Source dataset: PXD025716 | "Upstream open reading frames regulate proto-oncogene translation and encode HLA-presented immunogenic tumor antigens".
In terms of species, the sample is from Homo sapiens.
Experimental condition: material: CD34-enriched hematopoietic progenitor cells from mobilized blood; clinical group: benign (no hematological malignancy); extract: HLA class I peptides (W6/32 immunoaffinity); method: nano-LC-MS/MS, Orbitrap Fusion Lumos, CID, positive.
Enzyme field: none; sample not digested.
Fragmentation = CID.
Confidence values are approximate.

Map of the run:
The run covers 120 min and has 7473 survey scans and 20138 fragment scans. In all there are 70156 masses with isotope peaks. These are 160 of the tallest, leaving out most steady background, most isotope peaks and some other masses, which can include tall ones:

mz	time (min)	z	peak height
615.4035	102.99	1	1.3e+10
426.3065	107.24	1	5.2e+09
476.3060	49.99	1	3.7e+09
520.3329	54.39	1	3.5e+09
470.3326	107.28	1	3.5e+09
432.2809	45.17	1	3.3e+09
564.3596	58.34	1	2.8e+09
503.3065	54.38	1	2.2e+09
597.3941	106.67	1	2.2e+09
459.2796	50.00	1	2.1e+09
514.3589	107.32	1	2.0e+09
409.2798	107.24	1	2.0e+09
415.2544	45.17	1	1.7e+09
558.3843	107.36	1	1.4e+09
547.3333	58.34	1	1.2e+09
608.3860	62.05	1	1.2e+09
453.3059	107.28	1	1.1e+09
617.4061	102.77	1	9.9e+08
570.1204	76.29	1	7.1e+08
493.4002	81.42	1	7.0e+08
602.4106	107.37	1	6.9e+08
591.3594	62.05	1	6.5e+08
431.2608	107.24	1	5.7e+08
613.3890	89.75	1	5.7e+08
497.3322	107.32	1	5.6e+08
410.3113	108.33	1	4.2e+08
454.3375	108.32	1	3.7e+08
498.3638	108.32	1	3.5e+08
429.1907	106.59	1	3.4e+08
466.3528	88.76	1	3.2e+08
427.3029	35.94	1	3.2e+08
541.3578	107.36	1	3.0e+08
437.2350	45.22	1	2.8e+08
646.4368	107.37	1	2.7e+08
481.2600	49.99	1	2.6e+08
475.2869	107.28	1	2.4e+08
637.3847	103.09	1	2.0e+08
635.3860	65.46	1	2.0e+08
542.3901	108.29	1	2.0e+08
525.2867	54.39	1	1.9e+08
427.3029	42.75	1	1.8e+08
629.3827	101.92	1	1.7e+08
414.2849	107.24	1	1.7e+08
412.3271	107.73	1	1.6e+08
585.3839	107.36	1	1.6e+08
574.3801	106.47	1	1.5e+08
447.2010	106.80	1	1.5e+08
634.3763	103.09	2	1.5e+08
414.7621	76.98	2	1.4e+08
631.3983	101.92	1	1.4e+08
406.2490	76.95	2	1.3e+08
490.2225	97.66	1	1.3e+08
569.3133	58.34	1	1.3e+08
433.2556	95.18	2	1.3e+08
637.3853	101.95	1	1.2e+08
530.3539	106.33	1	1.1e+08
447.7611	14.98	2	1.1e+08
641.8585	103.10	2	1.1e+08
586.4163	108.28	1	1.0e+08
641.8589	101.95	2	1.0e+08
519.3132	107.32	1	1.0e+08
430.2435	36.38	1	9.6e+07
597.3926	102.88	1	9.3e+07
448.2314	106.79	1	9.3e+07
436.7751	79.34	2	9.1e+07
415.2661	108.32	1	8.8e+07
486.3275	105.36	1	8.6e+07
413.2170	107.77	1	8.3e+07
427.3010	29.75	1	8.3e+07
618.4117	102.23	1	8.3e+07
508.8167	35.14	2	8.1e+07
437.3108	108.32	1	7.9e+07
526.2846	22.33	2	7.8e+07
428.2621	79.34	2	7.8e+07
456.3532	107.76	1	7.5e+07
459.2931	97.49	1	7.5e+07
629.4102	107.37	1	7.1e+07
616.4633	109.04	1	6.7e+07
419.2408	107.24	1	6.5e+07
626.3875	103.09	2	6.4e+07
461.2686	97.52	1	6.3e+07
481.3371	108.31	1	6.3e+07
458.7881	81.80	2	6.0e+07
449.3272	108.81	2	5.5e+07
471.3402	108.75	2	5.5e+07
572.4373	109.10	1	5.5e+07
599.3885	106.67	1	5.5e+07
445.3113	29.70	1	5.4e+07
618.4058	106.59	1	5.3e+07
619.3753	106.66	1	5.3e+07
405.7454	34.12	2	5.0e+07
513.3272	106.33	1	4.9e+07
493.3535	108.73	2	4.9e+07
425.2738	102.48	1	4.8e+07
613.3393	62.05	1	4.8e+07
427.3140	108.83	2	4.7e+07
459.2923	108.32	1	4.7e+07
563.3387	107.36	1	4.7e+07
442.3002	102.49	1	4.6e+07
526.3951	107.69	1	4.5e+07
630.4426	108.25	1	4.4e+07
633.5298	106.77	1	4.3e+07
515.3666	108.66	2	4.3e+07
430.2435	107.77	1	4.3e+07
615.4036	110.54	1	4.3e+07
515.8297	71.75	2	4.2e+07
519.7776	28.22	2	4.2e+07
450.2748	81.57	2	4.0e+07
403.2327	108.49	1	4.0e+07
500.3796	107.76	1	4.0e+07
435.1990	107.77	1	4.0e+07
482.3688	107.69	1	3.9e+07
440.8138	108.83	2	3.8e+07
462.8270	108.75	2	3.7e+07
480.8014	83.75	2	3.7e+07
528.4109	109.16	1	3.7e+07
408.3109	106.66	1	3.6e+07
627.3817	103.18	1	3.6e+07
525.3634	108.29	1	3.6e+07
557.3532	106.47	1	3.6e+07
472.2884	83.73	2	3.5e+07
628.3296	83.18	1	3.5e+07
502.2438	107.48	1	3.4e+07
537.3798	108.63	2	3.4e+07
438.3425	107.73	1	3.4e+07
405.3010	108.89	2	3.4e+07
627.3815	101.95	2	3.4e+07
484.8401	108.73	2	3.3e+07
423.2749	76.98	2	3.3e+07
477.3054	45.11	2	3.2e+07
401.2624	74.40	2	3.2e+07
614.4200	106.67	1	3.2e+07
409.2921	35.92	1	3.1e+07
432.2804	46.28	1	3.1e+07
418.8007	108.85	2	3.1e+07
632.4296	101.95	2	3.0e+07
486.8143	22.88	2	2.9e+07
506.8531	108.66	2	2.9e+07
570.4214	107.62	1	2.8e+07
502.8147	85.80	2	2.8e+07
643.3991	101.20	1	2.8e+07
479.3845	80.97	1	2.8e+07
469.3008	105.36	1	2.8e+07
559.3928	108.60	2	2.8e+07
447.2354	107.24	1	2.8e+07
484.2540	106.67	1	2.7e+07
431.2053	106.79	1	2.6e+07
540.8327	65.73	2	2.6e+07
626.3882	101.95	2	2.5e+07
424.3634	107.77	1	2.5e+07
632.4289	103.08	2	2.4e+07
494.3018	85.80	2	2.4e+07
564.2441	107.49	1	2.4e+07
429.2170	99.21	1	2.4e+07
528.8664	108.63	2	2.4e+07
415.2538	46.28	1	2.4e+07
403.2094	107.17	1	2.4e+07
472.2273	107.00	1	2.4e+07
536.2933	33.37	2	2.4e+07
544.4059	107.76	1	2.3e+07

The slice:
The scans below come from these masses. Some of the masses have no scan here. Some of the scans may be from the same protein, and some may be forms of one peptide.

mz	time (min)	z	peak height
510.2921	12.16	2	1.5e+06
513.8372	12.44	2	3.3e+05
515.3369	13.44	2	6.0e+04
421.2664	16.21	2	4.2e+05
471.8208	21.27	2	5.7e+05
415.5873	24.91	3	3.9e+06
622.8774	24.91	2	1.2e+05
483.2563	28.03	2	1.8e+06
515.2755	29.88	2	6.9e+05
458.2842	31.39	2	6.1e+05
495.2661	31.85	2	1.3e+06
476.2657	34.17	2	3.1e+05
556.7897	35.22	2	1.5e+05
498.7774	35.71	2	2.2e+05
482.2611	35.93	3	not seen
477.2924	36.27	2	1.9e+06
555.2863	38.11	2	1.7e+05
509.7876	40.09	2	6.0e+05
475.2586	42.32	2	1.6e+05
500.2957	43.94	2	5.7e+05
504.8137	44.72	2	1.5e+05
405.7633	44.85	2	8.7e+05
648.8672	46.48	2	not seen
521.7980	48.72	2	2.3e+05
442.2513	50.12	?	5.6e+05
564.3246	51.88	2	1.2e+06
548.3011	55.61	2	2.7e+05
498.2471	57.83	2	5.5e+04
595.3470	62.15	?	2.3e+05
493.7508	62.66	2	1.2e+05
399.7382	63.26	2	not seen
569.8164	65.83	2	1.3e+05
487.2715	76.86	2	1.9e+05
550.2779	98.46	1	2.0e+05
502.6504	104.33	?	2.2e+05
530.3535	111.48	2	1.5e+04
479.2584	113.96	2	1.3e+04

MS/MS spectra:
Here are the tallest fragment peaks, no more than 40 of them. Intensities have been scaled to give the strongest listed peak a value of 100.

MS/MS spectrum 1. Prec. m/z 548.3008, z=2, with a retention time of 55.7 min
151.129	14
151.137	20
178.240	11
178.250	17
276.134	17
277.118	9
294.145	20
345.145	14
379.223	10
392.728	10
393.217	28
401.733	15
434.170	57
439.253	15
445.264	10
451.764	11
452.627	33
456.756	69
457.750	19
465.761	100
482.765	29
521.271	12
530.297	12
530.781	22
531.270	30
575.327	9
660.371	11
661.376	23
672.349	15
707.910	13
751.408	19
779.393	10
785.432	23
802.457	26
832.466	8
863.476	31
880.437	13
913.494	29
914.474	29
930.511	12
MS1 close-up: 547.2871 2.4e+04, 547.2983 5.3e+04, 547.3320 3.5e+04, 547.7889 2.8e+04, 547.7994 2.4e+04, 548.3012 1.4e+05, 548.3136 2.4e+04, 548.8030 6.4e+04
Call: QPHLVNIQF
Confidence: leaning, 80%
Not ruled out: something else (doubtful, 20%)
From: Anaphase-promoting complex subunit 10 (ANAPC10, Q9UM13), if the peptide is right
Marked peaks:
m/z 465.76: b8^2+
m/z 456.76: b8-H2O^2+
m/z 913.49: b8-NH3
m/z 393.22: b7-NH3^2+
m/z 802.46: b7
m/z 785.43: b7-NH3
m/z 294.15: y2
m/z 276.13: y2-H2O
m/z 672.35: b6-NH3
m/z 401.73: b7^2+
m/z 930.51: b8
m/z 521.27: y4
m/z 392.73: b7-H2O^2+
m/z 277.12: y2-NH3
m/z 575.33: b5

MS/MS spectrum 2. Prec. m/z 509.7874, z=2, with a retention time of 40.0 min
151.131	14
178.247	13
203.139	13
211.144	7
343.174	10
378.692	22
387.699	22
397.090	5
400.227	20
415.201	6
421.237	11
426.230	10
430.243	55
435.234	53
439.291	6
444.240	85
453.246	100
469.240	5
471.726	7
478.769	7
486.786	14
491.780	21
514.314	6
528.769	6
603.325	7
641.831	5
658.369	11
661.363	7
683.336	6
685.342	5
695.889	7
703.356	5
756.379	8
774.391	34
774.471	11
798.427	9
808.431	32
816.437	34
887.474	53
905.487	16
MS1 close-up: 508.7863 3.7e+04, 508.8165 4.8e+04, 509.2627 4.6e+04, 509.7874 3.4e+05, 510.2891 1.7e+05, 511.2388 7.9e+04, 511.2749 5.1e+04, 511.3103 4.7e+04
Call: LPFRGSGTAI
Confidence: confident, 99%
From: Putative RNA polymerase II subunit B1 CTD phosphatase RPAP2 (RPAP2, Q8IXW5)
Marked peaks:
m/z 453.25: y9^2+
m/z 444.24: b9^2+
m/z 887.47: b9
m/z 435.23: b9-H2O^2+
m/z 816.44: b8
m/z 808.43: y8
m/z 905.49: y9
m/z 203.14: y2
m/z 658.37: b6
m/z 798.43: b8-H2O
m/z 211.14: b2
m/z 661.36: y7
m/z 514.31: b4

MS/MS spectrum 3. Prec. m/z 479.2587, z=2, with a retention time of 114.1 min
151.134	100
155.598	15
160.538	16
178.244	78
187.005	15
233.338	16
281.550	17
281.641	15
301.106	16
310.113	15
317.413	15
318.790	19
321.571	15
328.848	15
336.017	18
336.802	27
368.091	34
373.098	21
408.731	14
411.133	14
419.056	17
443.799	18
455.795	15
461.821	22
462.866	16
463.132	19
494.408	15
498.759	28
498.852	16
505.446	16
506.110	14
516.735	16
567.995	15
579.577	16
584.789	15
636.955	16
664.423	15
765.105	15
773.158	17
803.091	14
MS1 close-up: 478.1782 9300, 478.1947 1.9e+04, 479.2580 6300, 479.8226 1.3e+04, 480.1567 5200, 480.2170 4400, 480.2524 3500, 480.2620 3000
Call: no confident match

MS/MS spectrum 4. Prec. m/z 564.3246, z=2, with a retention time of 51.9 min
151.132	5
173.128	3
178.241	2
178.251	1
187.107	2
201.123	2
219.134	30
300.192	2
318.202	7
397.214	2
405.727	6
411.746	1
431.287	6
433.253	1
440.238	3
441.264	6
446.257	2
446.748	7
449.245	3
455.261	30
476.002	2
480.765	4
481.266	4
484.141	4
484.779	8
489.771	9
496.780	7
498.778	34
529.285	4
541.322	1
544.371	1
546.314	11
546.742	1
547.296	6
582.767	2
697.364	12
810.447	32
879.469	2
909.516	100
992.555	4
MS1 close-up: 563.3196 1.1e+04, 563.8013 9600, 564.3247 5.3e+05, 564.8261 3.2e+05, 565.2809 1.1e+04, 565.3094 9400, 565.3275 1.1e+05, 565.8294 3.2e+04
Call: SPRENILVSL
Confidence: confident, 98%
From: Stearoyl-CoA desaturase (SCD, O00767)
Marked peaks:
m/z 909.52: b8
m/z 498.78: b9^2+
m/z 810.45: b7
m/z 455.26: b8^2+
m/z 219.13: y2
m/z 697.36: b6
m/z 489.77: b9-H2O^2+
m/z 446.75: b8-NH3^2+
m/z 318.20: y3
m/z 431.29: y4
m/z 405.73: b7^2+
m/z 446.26: b8-H2O^2+
m/z 300.19: y3-H2O
m/z 187.11: int VS
m/z 201.12: y2-H2O
m/z 397.21: b7-NH3^2+
m/z 544.37: y5

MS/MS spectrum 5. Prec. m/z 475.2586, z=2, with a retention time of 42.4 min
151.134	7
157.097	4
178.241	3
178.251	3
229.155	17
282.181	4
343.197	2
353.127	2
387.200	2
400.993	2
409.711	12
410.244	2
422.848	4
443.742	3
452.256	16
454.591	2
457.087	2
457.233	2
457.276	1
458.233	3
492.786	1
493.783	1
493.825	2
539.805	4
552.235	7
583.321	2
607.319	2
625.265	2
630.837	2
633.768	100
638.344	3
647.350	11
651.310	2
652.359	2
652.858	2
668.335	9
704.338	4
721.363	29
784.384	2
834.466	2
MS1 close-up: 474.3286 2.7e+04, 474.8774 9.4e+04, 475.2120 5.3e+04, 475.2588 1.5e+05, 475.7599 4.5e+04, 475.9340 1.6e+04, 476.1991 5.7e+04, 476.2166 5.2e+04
Call: APIPNNNPI
Confidence: confident, 99%
From: Lipopolysaccharide-induced tumor necrosis factor-alpha factor (LITAF, Q99732)
Marked peaks:
m/z 721.36: b7
m/z 229.16: y2
m/z 668.34: y6
m/z 282.18: b3
m/z 704.34: b7-NH3
m/z 651.31: y6-NH3
m/z 343.20: y3
m/z 607.32: b6

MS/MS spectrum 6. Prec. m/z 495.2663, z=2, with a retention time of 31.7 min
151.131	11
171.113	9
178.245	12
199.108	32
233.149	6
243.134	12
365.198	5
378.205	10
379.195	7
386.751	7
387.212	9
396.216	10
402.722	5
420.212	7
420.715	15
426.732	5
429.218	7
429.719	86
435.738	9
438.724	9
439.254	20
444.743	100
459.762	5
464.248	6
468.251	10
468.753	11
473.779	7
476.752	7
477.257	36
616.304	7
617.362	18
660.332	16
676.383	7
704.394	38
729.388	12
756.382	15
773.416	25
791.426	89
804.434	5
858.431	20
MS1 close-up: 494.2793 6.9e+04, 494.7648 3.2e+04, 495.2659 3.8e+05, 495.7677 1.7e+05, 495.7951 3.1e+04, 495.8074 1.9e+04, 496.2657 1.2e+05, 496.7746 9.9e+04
Call: TPSSSRLEL
Confidence: confident, 99%
From: Activating molecule in BECN1-regulated autophagy protein 1 (AMBRA1, Q9C0C7)
Marked peaks:
m/z 444.74: y8^2+
m/z 791.43: y7
m/z 429.72: b8^2+
m/z 704.39: y6
m/z 199.11: b2
m/z 773.42: y7-H2O
m/z 858.43: b8
m/z 617.36: y5
m/z 420.72: b8-H2O^2+
m/z 729.39: b7
m/z 243.13: y2-H2O
m/z 396.22: y7^2+
m/z 435.74: y8-H2O^2+
m/z 171.11: a2
m/z 387.21: y7-H2O^2+
m/z 616.30: b6
m/z 365.20: b7^2+

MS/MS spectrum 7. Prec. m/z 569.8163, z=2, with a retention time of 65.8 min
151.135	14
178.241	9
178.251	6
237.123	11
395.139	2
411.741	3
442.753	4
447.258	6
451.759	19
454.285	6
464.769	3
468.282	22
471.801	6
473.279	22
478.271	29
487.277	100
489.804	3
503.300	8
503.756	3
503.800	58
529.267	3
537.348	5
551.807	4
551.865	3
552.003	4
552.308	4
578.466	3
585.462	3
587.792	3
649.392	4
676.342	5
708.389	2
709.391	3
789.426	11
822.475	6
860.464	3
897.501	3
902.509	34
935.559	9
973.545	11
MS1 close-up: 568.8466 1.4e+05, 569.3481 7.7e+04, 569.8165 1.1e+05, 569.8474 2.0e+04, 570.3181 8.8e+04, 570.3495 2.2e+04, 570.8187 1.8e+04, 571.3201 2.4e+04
Call: SPRSTFLLAF
Confidence: confident, 98%
From: Activating molecule in BECN1-regulated autophagy protein 1 (AMBRA1, Q9C0C7)
Marked peaks:
m/z 487.28: b9^2+
m/z 902.51: b8
m/z 478.27: b9-H2O^2+
m/z 451.76: b8^2+
m/z 973.55: b9
m/z 789.43: b7
m/z 237.12: y2
m/z 676.34: b6
m/z 442.75: b8-H2O^2+
m/z 529.27: b5

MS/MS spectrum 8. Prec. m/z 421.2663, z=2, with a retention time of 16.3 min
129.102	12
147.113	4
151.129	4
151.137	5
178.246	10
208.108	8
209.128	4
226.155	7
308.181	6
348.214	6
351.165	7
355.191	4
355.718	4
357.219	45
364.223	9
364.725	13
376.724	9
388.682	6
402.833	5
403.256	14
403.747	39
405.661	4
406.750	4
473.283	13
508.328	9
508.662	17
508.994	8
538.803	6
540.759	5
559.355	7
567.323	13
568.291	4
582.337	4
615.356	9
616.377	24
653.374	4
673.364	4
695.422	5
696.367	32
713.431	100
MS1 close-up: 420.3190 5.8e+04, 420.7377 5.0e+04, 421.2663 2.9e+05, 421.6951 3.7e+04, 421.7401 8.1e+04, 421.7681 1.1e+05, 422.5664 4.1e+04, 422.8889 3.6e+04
Call: KPGVQGKK
Confidence: confident, 98%
From: Neurogenic locus notch homolog protein 1 (NOTCH1, P46531)
Marked peaks:
m/z 713.43: y7
m/z 357.22: y7^2+
m/z 616.38: y6
m/z 567.32: b6
m/z 129.10: y1-H2O
m/z 559.36: y5
m/z 226.16: b2
m/z 348.21: b7^2+
m/z 695.42: b7
m/z 209.13: b2-NH3
m/z 147.11: y1

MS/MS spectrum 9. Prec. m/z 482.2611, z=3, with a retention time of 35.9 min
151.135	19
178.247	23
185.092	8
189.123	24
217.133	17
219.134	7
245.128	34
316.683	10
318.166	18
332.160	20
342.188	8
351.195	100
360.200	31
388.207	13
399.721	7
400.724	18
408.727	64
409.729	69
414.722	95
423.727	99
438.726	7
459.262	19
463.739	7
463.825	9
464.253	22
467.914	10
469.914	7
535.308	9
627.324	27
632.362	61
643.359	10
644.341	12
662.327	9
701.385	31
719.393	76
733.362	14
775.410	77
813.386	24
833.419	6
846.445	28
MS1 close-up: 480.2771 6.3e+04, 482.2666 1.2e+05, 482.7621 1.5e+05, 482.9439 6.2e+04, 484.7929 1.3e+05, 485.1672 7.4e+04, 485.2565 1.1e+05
Call: not identified

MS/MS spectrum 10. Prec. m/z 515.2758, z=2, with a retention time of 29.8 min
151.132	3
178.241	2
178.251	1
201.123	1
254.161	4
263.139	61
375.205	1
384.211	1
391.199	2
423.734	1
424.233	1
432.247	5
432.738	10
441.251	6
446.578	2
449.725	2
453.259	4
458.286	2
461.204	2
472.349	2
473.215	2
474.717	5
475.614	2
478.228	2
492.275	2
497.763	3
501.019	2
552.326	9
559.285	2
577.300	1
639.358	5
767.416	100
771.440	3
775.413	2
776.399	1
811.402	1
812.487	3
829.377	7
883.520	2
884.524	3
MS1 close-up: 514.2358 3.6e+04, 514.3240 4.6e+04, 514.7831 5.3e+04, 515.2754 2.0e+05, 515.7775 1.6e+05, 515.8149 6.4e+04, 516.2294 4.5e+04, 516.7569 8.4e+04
Call: RPAQVSQPF
Confidence: confident, 99%
From: Protein PRRC2C (PRRC2C, Q9Y520)
Marked peaks:
m/z 767.42: b7
m/z 263.14: y2
m/z 432.74: b8^2+
m/z 552.33: b5
m/z 639.36: b6
m/z 254.16: b2
m/z 453.26: b4
m/z 478.23: y4
m/z 461.20: y4-NH3
m/z 559.29: y5-H2O
m/z 391.20: y3
m/z 776.40: y7
m/z 577.30: y5
m/z 424.23: b8-H2O^2+ 13C
m/z 384.21: b7^2+
m/z 423.73: b8-H2O^2+
m/z 375.21: b7-H2O^2+

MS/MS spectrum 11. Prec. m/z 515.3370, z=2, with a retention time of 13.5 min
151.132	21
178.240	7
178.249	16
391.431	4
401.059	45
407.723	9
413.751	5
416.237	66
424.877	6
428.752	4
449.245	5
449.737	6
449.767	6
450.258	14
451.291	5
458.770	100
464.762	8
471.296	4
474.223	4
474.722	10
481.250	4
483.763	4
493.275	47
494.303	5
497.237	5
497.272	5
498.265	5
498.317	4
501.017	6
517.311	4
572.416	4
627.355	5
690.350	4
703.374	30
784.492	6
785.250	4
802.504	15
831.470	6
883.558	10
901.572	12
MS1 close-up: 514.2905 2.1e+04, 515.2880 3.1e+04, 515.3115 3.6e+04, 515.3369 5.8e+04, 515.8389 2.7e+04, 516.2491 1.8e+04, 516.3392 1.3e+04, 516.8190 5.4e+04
Call: KVTEKVVVK
Confidence: fairly confident, 85%
Not ruled out: KVKDILSKV (doubtful, 10%)
From: Protein PRRC2C (PRRC2C, Q9Y520)
Marked peaks, taking the likeliest candidate:
m/z 802.50: y7
m/z 901.57: y8
m/z 883.56: b8
m/z 784.49: b7
m/z 451.29: y8^2+
m/z 572.42: y5

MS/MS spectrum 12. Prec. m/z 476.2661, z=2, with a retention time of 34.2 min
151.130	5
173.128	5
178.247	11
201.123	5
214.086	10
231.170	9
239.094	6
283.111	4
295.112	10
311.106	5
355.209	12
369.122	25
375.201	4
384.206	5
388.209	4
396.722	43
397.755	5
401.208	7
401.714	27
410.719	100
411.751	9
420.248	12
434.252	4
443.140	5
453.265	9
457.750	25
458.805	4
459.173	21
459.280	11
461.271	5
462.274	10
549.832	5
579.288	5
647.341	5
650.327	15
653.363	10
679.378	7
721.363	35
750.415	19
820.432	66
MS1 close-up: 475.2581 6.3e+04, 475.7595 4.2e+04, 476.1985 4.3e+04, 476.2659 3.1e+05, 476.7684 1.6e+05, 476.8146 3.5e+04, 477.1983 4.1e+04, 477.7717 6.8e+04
Call: GPTSHVAAVL
Confidence: fairly confident, 90%
From: Single Ig IL-1-related receptor (SIGIRR, Q6IA17)
Marked peaks:
m/z 410.72: b9^2+
m/z 820.43: b9
m/z 721.36: b8
m/z 401.71: b9-H2O^2+
m/z 650.33: b7
m/z 231.17: y2
m/z 579.29: b6

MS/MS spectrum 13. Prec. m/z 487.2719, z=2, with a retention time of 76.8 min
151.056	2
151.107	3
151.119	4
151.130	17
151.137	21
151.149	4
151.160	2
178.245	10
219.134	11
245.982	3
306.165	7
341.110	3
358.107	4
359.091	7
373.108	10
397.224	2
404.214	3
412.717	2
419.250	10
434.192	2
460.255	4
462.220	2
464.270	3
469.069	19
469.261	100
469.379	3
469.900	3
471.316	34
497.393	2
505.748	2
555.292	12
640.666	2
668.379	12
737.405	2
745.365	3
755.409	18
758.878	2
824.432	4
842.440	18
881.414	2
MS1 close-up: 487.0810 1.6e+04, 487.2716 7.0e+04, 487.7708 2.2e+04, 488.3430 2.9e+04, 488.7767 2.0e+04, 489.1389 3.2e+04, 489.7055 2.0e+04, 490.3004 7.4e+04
Call: LPWGTLSSL
Confidence: confident, 99%
From: Lysine-specific demethylase RSBN1L (RSBN1L, Q6PCB5) (or a close relative)
Marked peaks:
m/z 842.44: b8
m/z 755.41: b7
m/z 555.29: b5
m/z 668.38: b6
m/z 219.13: y2
m/z 419.25: y4
m/z 306.17: y3
m/z 824.43: b8-H2O
m/z 737.41: b7-H2O
m/z 397.22: b3

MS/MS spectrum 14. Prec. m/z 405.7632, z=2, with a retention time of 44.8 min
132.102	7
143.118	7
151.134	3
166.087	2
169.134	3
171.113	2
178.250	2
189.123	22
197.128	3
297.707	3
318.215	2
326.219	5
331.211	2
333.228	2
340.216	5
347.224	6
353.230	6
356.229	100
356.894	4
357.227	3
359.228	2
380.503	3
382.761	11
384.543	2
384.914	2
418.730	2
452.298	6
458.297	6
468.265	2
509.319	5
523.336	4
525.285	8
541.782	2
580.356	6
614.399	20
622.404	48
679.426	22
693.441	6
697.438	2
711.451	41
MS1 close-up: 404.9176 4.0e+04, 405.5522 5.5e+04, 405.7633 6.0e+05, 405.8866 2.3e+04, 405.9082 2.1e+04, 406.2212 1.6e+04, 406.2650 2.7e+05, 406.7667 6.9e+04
Call: VPRVGLGL
Confidence: confident, 99%
From: Transmembrane protein 140 (TMEM140, Q9NV12)
Marked peaks:
m/z 356.23: y7^2+
m/z 622.40: b6
m/z 711.45: y7
m/z 679.43: b7
m/z 189.12: y2
m/z 614.40: y6
m/z 132.10: y1
m/z 452.30: b4
m/z 353.23: b3
m/z 458.30: y5
m/z 580.36: int PRVGLG
m/z 509.32: b5
m/z 340.22: b7^2+
m/z 523.34: int PRVGL
m/z 169.13: a2
m/z 197.13: b2
m/z 359.23: y4
m/z 331.21: b7-H2O^2+
m/z 171.11: y2-H2O

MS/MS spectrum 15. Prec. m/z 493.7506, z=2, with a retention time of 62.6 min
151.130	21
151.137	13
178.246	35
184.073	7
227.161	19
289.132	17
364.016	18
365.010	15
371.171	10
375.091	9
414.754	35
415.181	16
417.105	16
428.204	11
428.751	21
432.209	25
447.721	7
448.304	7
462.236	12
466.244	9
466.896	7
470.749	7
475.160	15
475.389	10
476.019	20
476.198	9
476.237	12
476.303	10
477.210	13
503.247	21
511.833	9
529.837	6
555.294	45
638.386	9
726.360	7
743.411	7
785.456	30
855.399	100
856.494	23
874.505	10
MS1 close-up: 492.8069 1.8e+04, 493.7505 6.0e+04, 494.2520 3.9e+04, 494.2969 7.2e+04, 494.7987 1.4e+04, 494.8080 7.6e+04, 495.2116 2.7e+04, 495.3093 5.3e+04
Call: SPWLAGNEL
Confidence: confident, 99%
From: Aminoacyl tRNA synthase complex-interacting multifunctional protein 2 (AIMP2, Q13155)
Marked peaks:
m/z 855.40: b8
m/z 555.29: b5
m/z 432.21: y4
m/z 503.25: y5
m/z 415.18: y4-NH3
m/z 371.17: b3
m/z 466.24: b4-H2O
m/z 726.36: b7

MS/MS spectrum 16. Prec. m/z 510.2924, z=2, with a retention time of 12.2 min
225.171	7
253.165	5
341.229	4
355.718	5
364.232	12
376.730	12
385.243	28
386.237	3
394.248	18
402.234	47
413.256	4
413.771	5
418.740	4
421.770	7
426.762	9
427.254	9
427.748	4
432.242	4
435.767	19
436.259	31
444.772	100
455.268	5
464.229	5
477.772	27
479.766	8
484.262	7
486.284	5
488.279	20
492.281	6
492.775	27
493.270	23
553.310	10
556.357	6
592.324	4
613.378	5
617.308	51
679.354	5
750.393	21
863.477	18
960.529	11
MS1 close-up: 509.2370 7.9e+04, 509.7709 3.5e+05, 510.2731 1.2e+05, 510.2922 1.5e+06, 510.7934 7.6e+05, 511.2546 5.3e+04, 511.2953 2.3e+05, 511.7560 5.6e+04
Call: RLASKGRTM
Confidence: confident, 99%
From: Fermitin family homolog 3 (FERMT3, Q86UX7)
Marked peaks:
m/z 385.24: b7^2+
m/z 750.39: y7
m/z 435.77: b8^2+
m/z 863.48: y8
m/z 376.73: b7-NH3^2+
m/z 426.76: b8-H2O^2+
m/z 427.25: b8-NH3^2+
m/z 556.36: b5
m/z 253.17: b2-NH3
m/z 464.23: y4
m/z 613.38: b6
m/z 679.35: y6
m/z 341.23: b3
m/z 592.32: y5
m/z 432.24: y8^2+

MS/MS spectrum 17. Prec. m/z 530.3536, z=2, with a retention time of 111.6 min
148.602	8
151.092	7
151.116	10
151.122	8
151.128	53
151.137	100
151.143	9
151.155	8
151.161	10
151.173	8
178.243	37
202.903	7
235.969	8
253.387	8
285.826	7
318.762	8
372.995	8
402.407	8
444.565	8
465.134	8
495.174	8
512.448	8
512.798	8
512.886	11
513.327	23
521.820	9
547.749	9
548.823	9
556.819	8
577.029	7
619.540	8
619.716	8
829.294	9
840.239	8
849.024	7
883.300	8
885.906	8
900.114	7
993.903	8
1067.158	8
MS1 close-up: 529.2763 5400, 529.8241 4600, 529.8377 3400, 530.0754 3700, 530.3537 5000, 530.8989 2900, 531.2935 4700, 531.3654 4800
Call: unassigned

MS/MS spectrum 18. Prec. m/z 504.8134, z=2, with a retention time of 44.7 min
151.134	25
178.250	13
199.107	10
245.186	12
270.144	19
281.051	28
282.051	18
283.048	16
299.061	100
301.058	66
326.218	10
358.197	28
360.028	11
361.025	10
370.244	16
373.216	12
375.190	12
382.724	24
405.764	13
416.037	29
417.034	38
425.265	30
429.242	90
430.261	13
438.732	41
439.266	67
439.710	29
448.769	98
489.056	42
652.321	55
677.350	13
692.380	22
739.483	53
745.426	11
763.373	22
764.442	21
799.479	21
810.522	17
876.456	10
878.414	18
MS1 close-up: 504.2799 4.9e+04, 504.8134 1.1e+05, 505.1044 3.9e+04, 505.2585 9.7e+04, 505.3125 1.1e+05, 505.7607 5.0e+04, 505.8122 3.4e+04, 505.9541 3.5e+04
Call: TPAPIRQIL
Confidence: tentative, 55%
Not ruled out: TPAPQRLIL (doubtful, 10%); something else (doubtful, 35%)
Marked peaks, taking the likeliest candidate:
m/z 439.27: b8^2+
m/z 739.48: y6
m/z 382.72: b7^2+
m/z 764.44: b7
m/z 270.14: b3
m/z 810.52: y7
m/z 370.24: y6^2+
m/z 430.26: b8-H2O^2+
m/z 405.76: y7^2+
m/z 245.19: y2
m/z 199.11: b2

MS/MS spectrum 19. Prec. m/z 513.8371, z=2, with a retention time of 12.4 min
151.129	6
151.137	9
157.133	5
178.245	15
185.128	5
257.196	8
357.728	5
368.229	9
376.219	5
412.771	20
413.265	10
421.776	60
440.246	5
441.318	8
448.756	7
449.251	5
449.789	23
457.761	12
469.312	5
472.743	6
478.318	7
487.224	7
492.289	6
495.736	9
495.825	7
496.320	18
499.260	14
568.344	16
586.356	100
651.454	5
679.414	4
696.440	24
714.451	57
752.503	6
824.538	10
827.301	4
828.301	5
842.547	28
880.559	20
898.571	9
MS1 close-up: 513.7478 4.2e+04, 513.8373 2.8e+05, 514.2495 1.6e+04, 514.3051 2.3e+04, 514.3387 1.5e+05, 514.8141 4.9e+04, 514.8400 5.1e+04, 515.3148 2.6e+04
Call: AIKKPLTQK
Confidence: confident, 99%
From: SWI/SNF-related matrix-associated actin-dependent regulator of chromatin subfamily D member 2 (SMARCD2, Q92925)
Marked peaks:
m/z 586.36: y5
m/z 421.78: y7^2+
m/z 714.45: y6
m/z 842.55: y7
m/z 696.44: y6-H2O
m/z 412.77: y7-H2O^2+
m/z 880.56: b8
m/z 568.34: y5-H2O
m/z 413.27: y7-NH3^2+
m/z 824.54: y7-H2O
m/z 257.20: int KK
m/z 441.32: b4
m/z 478.32: y8^2+
m/z 752.50: b7
m/z 376.22: y3
m/z 157.13: a2
m/z 651.45: b6
m/z 185.13: b2
m/z 469.31: y8-H2O^2+
m/z 357.73: y6^2+

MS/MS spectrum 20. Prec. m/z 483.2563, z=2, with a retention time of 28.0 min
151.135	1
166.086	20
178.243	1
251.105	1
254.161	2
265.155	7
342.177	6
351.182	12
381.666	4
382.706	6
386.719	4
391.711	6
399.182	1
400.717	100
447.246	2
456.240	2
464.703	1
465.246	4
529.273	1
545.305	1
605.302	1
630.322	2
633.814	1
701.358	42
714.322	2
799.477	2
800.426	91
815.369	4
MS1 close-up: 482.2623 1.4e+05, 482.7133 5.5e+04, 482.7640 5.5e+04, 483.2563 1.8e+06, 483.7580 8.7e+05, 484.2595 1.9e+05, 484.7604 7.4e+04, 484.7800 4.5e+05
Call: RPSTSTAVF
Confidence: confident, 99%
From: Nucleoprotein TPR (TPR, P12270)
Marked peaks:
m/z 400.72: b8^2+
m/z 800.43: b8
m/z 701.36: b7
m/z 166.09: y1
m/z 351.18: b7^2+
m/z 265.16: y2
m/z 391.71: b8-H2O^2+
m/z 342.18: b7-H2O^2+
m/z 630.32: b6
m/z 254.16: b2
m/z 529.27: b5

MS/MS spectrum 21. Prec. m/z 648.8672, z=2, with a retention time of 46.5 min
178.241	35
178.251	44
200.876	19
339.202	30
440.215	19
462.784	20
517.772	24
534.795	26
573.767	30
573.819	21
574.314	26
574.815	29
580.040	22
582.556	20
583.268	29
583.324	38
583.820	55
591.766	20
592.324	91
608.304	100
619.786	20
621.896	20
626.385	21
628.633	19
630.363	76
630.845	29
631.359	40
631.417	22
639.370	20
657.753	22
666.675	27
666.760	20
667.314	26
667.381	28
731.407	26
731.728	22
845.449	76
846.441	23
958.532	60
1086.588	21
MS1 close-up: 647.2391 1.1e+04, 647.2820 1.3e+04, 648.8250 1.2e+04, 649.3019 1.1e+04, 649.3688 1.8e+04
Call: LPQLNTPSRSAL
Confidence: confident, 99%
From: CREB-binding protein (CREBBP, Q92793)
Marked peaks:
m/z 592.32: y11^2+
m/z 845.45: y8
m/z 630.36: y6
m/z 958.53: y9
m/z 583.82: y11-NH3^2+
m/z 583.32: b11^2+
m/z 339.20: b3
m/z 574.82: b11-NH3^2+
m/z 667.38: b6
m/z 534.80: y10-H2O^2+
m/z 574.31: b11-H2O^2+
m/z 731.41: y7
m/z 1086.59: y10

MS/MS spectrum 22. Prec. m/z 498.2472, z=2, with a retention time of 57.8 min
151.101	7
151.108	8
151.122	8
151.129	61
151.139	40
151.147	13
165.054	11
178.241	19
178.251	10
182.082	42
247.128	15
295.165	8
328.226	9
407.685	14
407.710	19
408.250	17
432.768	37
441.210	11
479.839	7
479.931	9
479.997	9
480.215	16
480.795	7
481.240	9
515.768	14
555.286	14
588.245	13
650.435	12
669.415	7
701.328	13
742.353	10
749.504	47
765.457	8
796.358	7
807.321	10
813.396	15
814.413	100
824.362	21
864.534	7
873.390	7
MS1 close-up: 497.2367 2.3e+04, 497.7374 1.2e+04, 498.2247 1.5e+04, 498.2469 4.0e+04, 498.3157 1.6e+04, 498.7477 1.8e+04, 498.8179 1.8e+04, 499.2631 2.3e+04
Call: ASNPAM[Oxidation]LLY
Confidence: fairly confident, 85%
Not ruled out: something else (doubtful, 15%)
From: Cysteine-rich protein 2-binding protein (KAT14, Q9H8E8)
Marked peaks:
m/z 814.41: b8
m/z 182.08: y1
m/z 408.25: y3
m/z 555.29: y4
m/z 701.33: b7
m/z 588.25: b6
m/z 441.21: b5
m/z 295.17: y2

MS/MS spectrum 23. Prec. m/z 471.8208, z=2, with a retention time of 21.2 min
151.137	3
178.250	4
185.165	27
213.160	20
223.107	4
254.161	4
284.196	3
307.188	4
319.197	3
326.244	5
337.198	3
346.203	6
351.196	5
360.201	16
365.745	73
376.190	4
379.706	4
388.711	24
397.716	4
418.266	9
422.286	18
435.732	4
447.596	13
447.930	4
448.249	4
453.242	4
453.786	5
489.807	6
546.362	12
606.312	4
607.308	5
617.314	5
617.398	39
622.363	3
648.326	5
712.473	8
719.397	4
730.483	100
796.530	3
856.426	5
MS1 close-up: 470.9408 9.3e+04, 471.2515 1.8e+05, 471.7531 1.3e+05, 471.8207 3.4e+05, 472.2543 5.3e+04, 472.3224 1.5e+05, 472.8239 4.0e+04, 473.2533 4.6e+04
Call: VIIAKVTAK
Confidence: confident, 98%
From: MICOS complex subunit MIC27 (APOOL, Q6UXV4)
Marked peaks:
m/z 730.48: y7
m/z 365.75: y7^2+
m/z 617.40: y6
m/z 185.17: a2
m/z 213.16: b2
m/z 422.29: y8^2+
m/z 546.36: y5
m/z 418.27: y4
m/z 712.47: y7-H2O
m/z 326.24: b3
m/z 796.53: b8
m/z 319.20: y3

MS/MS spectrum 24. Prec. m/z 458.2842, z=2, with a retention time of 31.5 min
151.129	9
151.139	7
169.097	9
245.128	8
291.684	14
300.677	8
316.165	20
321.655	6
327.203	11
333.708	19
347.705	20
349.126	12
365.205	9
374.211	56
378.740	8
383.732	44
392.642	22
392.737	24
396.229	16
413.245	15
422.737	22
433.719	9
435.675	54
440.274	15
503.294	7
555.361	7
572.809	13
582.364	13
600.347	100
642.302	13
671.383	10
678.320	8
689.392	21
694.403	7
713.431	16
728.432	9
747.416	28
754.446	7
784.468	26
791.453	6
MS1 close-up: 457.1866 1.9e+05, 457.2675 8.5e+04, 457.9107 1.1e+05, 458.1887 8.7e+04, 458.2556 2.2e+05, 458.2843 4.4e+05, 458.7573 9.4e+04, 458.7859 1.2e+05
Call: ILRTAGTAL
Confidence: confident, 99%
From: Bifunctional UDP-N-acetylglucosamine 2-epimerase/N-acetylmannosamine kinase (GNE, Q9Y223)
Marked peaks:
m/z 383.73: b8-H2O^2+
m/z 784.47: b8
m/z 392.74: b8^2+
m/z 689.39: y7
m/z 713.43: b7
m/z 671.38: y7-H2O
m/z 555.36: b5

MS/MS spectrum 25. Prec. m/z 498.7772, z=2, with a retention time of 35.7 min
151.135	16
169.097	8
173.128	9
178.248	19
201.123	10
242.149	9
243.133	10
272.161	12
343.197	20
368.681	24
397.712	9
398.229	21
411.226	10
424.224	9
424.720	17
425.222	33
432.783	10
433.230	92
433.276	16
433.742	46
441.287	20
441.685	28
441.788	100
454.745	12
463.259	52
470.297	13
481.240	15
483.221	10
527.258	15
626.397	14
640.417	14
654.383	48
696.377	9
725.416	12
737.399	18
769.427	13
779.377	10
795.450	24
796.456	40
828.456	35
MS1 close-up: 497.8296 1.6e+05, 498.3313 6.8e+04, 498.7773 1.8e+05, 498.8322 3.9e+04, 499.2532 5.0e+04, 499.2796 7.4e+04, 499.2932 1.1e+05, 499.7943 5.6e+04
Call: APSDRPLQL
Confidence: confident, 99%
From: Phosphorylated adapter RNA export protein (PHAX, Q9H814)
Marked peaks:
m/z 433.23: b8^2+
m/z 463.26: y8^2+
m/z 828.46: y7
m/z 737.40: b7
m/z 424.72: b8-NH3^2+
m/z 527.26: b5
m/z 626.40: y5
m/z 470.30: y4
m/z 454.75: y8-NH3^2+
m/z 243.13: y2-NH3
m/z 424.22: b8-H2O^2+
m/z 242.15: y2-H2O
m/z 169.10: b2

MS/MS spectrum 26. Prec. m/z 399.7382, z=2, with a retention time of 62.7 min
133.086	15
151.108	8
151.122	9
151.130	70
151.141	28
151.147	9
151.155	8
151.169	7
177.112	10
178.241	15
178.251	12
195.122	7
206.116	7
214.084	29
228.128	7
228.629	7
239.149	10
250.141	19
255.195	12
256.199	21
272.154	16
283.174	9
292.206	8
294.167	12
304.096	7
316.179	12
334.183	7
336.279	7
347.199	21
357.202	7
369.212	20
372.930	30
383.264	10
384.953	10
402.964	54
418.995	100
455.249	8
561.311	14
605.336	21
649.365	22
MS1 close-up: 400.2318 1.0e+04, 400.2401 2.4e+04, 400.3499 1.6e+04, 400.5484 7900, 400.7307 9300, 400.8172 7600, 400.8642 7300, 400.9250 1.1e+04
Call: not identified

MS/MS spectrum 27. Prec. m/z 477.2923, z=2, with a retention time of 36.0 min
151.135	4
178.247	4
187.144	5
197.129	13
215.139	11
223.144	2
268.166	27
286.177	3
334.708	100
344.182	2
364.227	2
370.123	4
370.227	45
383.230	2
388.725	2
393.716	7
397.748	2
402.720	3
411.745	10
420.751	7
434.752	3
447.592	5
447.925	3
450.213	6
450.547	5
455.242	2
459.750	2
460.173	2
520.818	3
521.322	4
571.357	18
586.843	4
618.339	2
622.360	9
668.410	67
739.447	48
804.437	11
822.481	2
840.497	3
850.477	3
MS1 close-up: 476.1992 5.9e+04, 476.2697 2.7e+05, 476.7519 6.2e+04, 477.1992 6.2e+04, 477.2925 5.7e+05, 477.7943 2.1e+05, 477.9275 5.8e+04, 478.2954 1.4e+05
Call: ITAPPSRVL
Confidence: confident, 99%
From: Stearoyl-CoA desaturase (SCD, O00767)
Marked peaks:
m/z 334.71: y6^2+
m/z 668.41: y6
m/z 739.45: y7
m/z 370.23: y7^2+
m/z 268.17: b3-H2O
m/z 571.36: y5
m/z 197.13: b2-H2O
m/z 215.14: b2
m/z 411.75: b8^2+
m/z 420.75: y8^2+
m/z 187.14: a2
m/z 286.18: b3
m/z 840.50: y8
m/z 822.48: b8
m/z 383.23: b4

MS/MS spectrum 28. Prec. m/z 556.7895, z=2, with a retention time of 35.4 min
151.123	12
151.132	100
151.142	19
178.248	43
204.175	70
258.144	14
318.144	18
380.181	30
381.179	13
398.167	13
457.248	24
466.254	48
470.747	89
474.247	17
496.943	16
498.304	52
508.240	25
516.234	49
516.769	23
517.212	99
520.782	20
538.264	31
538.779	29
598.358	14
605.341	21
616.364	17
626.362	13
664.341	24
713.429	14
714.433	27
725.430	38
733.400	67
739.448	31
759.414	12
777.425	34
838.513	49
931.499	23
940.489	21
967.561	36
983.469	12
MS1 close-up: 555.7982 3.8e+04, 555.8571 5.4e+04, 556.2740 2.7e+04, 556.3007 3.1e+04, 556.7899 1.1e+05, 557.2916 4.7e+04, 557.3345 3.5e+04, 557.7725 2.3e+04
Call: ATYLRQPTY
Confidence: confident, 99%
From: Protein kinase C eta type (PRKCH, P24723) (or a close relative)
Marked peaks:
m/z 470.75: y7^2+
m/z 733.40: b6
m/z 466.25: b8^2+
m/z 777.43: y6
m/z 380.18: y3
m/z 508.24: y4
m/z 664.34: y5
m/z 457.25: b8-H2O^2+
m/z 931.50: b8
m/z 605.34: b5
m/z 940.49: y7
m/z 318.14: b3-H2O
m/z 759.41: y6-H2O
Likely interfering peptide: RLLDQIVEK [z=2] - b4 498.30, y5 616.36, b5 626.36, b6 739.45, b7 838.51, b8 967.56

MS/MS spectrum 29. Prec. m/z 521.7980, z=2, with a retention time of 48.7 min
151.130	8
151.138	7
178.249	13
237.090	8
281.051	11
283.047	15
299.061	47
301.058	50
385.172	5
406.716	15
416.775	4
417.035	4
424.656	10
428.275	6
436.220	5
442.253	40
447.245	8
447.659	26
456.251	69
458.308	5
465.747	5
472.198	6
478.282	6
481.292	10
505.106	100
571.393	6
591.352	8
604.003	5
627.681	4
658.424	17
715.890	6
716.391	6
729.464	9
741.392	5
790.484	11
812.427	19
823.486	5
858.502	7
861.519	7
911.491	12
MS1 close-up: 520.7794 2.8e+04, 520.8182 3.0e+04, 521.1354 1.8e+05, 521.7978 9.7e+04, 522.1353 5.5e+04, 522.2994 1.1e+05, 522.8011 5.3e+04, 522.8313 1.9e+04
Call: SPEASLRAVL
Confidence: confident, 99%
From: Zinc finger and BTB domain-containing protein 40 (ZBTB40, Q9NUA8)
Marked peaks:
m/z 456.25: b9^2+
m/z 812.43: b8
m/z 658.42: y6
m/z 406.72: b8^2+
m/z 911.49: b9
m/z 729.46: y7
m/z 447.25: b9-H2O^2+
m/z 858.50: y8
m/z 571.39: y5
m/z 472.20: b5
m/z 478.28: y9^2+
m/z 385.17: b4
m/z 741.39: b7
m/z 458.31: y4

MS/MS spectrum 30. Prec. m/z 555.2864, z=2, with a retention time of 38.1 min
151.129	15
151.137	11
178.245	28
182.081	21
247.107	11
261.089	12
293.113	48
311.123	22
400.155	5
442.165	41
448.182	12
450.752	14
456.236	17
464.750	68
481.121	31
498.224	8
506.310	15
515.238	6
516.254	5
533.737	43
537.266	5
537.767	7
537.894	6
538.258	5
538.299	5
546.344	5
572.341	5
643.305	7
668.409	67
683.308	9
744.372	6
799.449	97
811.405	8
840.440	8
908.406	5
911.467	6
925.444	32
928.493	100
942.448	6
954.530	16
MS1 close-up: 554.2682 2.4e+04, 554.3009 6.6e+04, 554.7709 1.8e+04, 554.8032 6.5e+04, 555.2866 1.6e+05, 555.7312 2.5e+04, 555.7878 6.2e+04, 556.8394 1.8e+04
Call: ALNKQIMEY
Confidence: confident, 99%
From: Putative ribosome-binding factor A, mitochondrial (RBFA, Q8N0V3)
Marked peaks:
m/z 928.49: b8
m/z 799.45: b7
m/z 464.75: b8^2+
m/z 668.41: b6
m/z 293.11: y2-H2O
m/z 442.17: y3
m/z 925.44: y7
m/z 311.12: y2
m/z 182.08: y1
m/z 456.24: b8-NH3^2+
m/z 261.09: int ME
m/z 683.31: y5
m/z 811.41: y6
m/z 911.47: b8-NH3
m/z 538.30: b5-NH3

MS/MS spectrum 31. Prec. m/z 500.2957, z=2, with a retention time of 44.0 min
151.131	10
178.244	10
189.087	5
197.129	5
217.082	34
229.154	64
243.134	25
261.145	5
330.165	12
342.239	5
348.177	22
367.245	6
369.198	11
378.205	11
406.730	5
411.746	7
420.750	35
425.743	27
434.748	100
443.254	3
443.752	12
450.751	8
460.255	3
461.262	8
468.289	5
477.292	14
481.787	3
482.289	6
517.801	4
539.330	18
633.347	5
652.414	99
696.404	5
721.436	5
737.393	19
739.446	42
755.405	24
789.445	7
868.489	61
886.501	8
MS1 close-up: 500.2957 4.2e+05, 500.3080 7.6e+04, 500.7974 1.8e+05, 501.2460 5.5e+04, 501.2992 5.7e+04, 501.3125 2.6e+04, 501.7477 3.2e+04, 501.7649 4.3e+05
Call: LPRTAISEL
Confidence: confident, 99%
From: NAD-dependent protein deacetylase sirtuin-7 (SIRT7, Q9NRC8)
Marked peaks:
m/z 434.75: b8^2+
m/z 652.41: b6
m/z 868.49: b8
m/z 739.45: b7
m/z 217.08: int SE
m/z 425.74: b8-H2O^2+
m/z 243.13: y2-H2O
m/z 348.18: y3
m/z 539.33: b5
m/z 443.75: y8^2+
m/z 330.17: y3-H2O
m/z 886.50: y8
m/z 461.26: y4
m/z 789.45: y7
m/z 367.25: b3
m/z 633.35: y6
m/z 261.15: y2
m/z 189.09: int SE-CO
m/z 721.44: b7-H2O
m/z 468.29: b4
m/z 443.25: y4-H2O

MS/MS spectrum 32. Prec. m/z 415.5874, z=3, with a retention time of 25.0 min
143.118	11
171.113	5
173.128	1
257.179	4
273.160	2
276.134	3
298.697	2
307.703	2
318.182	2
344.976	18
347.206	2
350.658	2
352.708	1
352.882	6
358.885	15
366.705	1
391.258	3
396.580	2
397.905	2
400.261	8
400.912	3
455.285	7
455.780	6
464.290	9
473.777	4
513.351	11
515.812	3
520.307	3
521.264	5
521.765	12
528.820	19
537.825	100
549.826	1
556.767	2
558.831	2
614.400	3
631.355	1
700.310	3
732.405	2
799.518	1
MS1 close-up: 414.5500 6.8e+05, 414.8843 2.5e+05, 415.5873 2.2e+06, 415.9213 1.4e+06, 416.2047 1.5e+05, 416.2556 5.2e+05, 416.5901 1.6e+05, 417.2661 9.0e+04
Call: GLFQGKTPLRK
Confidence: confident, 99%
From: Targeting protein for Xklp2 (TPX2, Q9ULW0)
Marked peaks:
m/z 537.83: y9^2+
m/z 528.82: y9-H2O^2+
m/z 358.89: y9^3+
m/z 513.35: y4
m/z 143.12: a2
m/z 464.29: y8^2+
m/z 400.26: y7^2+
m/z 455.29: y8-H2O^2+
m/z 455.78: y8-NH3^2+
m/z 171.11: b2
m/z 257.18: y4^2+
m/z 276.13: int FQ
m/z 391.26: y7-H2O^2+
m/z 614.40: y5
m/z 732.41: b7
m/z 298.70: y5-H2O^2+
m/z 396.58: y10^3+
m/z 307.70: y5^2+
m/z 318.18: b3
m/z 549.83: b10^2+
m/z 366.71: b7^2+
m/z 631.36: b6
m/z 799.52: y7

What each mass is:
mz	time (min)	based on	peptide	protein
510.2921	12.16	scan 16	RLASKGRTM	FERMT3
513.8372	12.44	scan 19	AIKKPLTQK	SMARCD2
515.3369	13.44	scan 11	KVTEKVVVK	PRRC2C
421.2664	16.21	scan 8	KPGVQGKK	NOTCH1
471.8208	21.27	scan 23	VIIAKVTAK	APOOL
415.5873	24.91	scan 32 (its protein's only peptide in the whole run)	GLFQGKTPLRK	TPX2 (rests on one peptide)
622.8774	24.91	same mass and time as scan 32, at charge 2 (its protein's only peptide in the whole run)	GLFQGKTPLRK	TPX2 (rests on one peptide)
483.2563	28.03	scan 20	RPSTSTAVF	TPR
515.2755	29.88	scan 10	RPAQVSQPF	PRRC2C
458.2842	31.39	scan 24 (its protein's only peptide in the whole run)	ILRTAGTAL	GNE (rests on one peptide)
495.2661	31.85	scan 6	TPSSSRLEL	AMBRA1
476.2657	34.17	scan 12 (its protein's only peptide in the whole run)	GPTSHVAAVL	SIGIRR (rests on one peptide)
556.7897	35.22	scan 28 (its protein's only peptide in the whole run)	ATYLRQPTY	PRKCH (or a close relative) (rests on one peptide)
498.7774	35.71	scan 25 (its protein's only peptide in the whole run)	APSDRPLQL	PHAX (rests on one peptide)
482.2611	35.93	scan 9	unassigned	-
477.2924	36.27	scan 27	ITAPPSRVL	SCD
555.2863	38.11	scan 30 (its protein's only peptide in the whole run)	ALNKQIMEY	RBFA (rests on one peptide)
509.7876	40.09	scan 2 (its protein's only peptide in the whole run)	LPFRGSGTAI	RPAP2 (rests on one peptide)
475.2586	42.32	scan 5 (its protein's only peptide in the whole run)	APIPNNNPI	LITAF (rests on one peptide)
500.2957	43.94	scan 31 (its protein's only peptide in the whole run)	LPRTAISEL	SIRT7 (rests on one peptide)
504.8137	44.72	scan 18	TPAPIRQIL (uncertain)	-
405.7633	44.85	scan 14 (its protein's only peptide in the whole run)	VPRVGLGL	TMEM140 (rests on one peptide)
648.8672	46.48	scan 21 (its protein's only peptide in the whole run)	LPQLNTPSRSAL	CREBBP (rests on one peptide)
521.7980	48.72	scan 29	SPEASLRAVL	ZBTB40
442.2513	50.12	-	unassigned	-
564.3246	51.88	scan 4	SPRENILVSL	SCD
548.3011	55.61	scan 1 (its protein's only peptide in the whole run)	QPHLVNIQF (uncertain)	ANAPC10, if the peptide is right (rests on one peptide)
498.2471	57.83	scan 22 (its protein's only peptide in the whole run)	ASNPAM[Oxidation]LLY	KAT14 (rests on one peptide)
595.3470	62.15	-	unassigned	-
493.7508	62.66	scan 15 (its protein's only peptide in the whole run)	SPWLAGNEL	AIMP2 (rests on one peptide)
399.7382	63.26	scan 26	unassigned	-
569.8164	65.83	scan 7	SPRSTFLLAF	AMBRA1
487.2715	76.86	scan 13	LPWGTLSSL	RSBN1L (or a close relative)
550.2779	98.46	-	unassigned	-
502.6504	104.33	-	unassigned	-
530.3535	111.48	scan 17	unassigned	-
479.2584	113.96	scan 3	unassigned	-

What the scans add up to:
- Scans 4 and 27: 2 peptides of Stearoyl-CoA desaturase (SCD, O00767). These scans cover residues 20-28 and 281-290 of its 359 residues.
- Scans 6 and 7: 2 peptides of Activating molecule in BECN1-regulated autophagy protein 1 (AMBRA1, Q9C0C7). These scans cover residues 52-61 and 626-634 of its 1298 residues.
- Scans 10 and 11: 2 peptides of Protein PRRC2C (PRRC2C, Q9Y520). These scans cover residues 1041-1049 and 2628-2636 of its 2896 residues.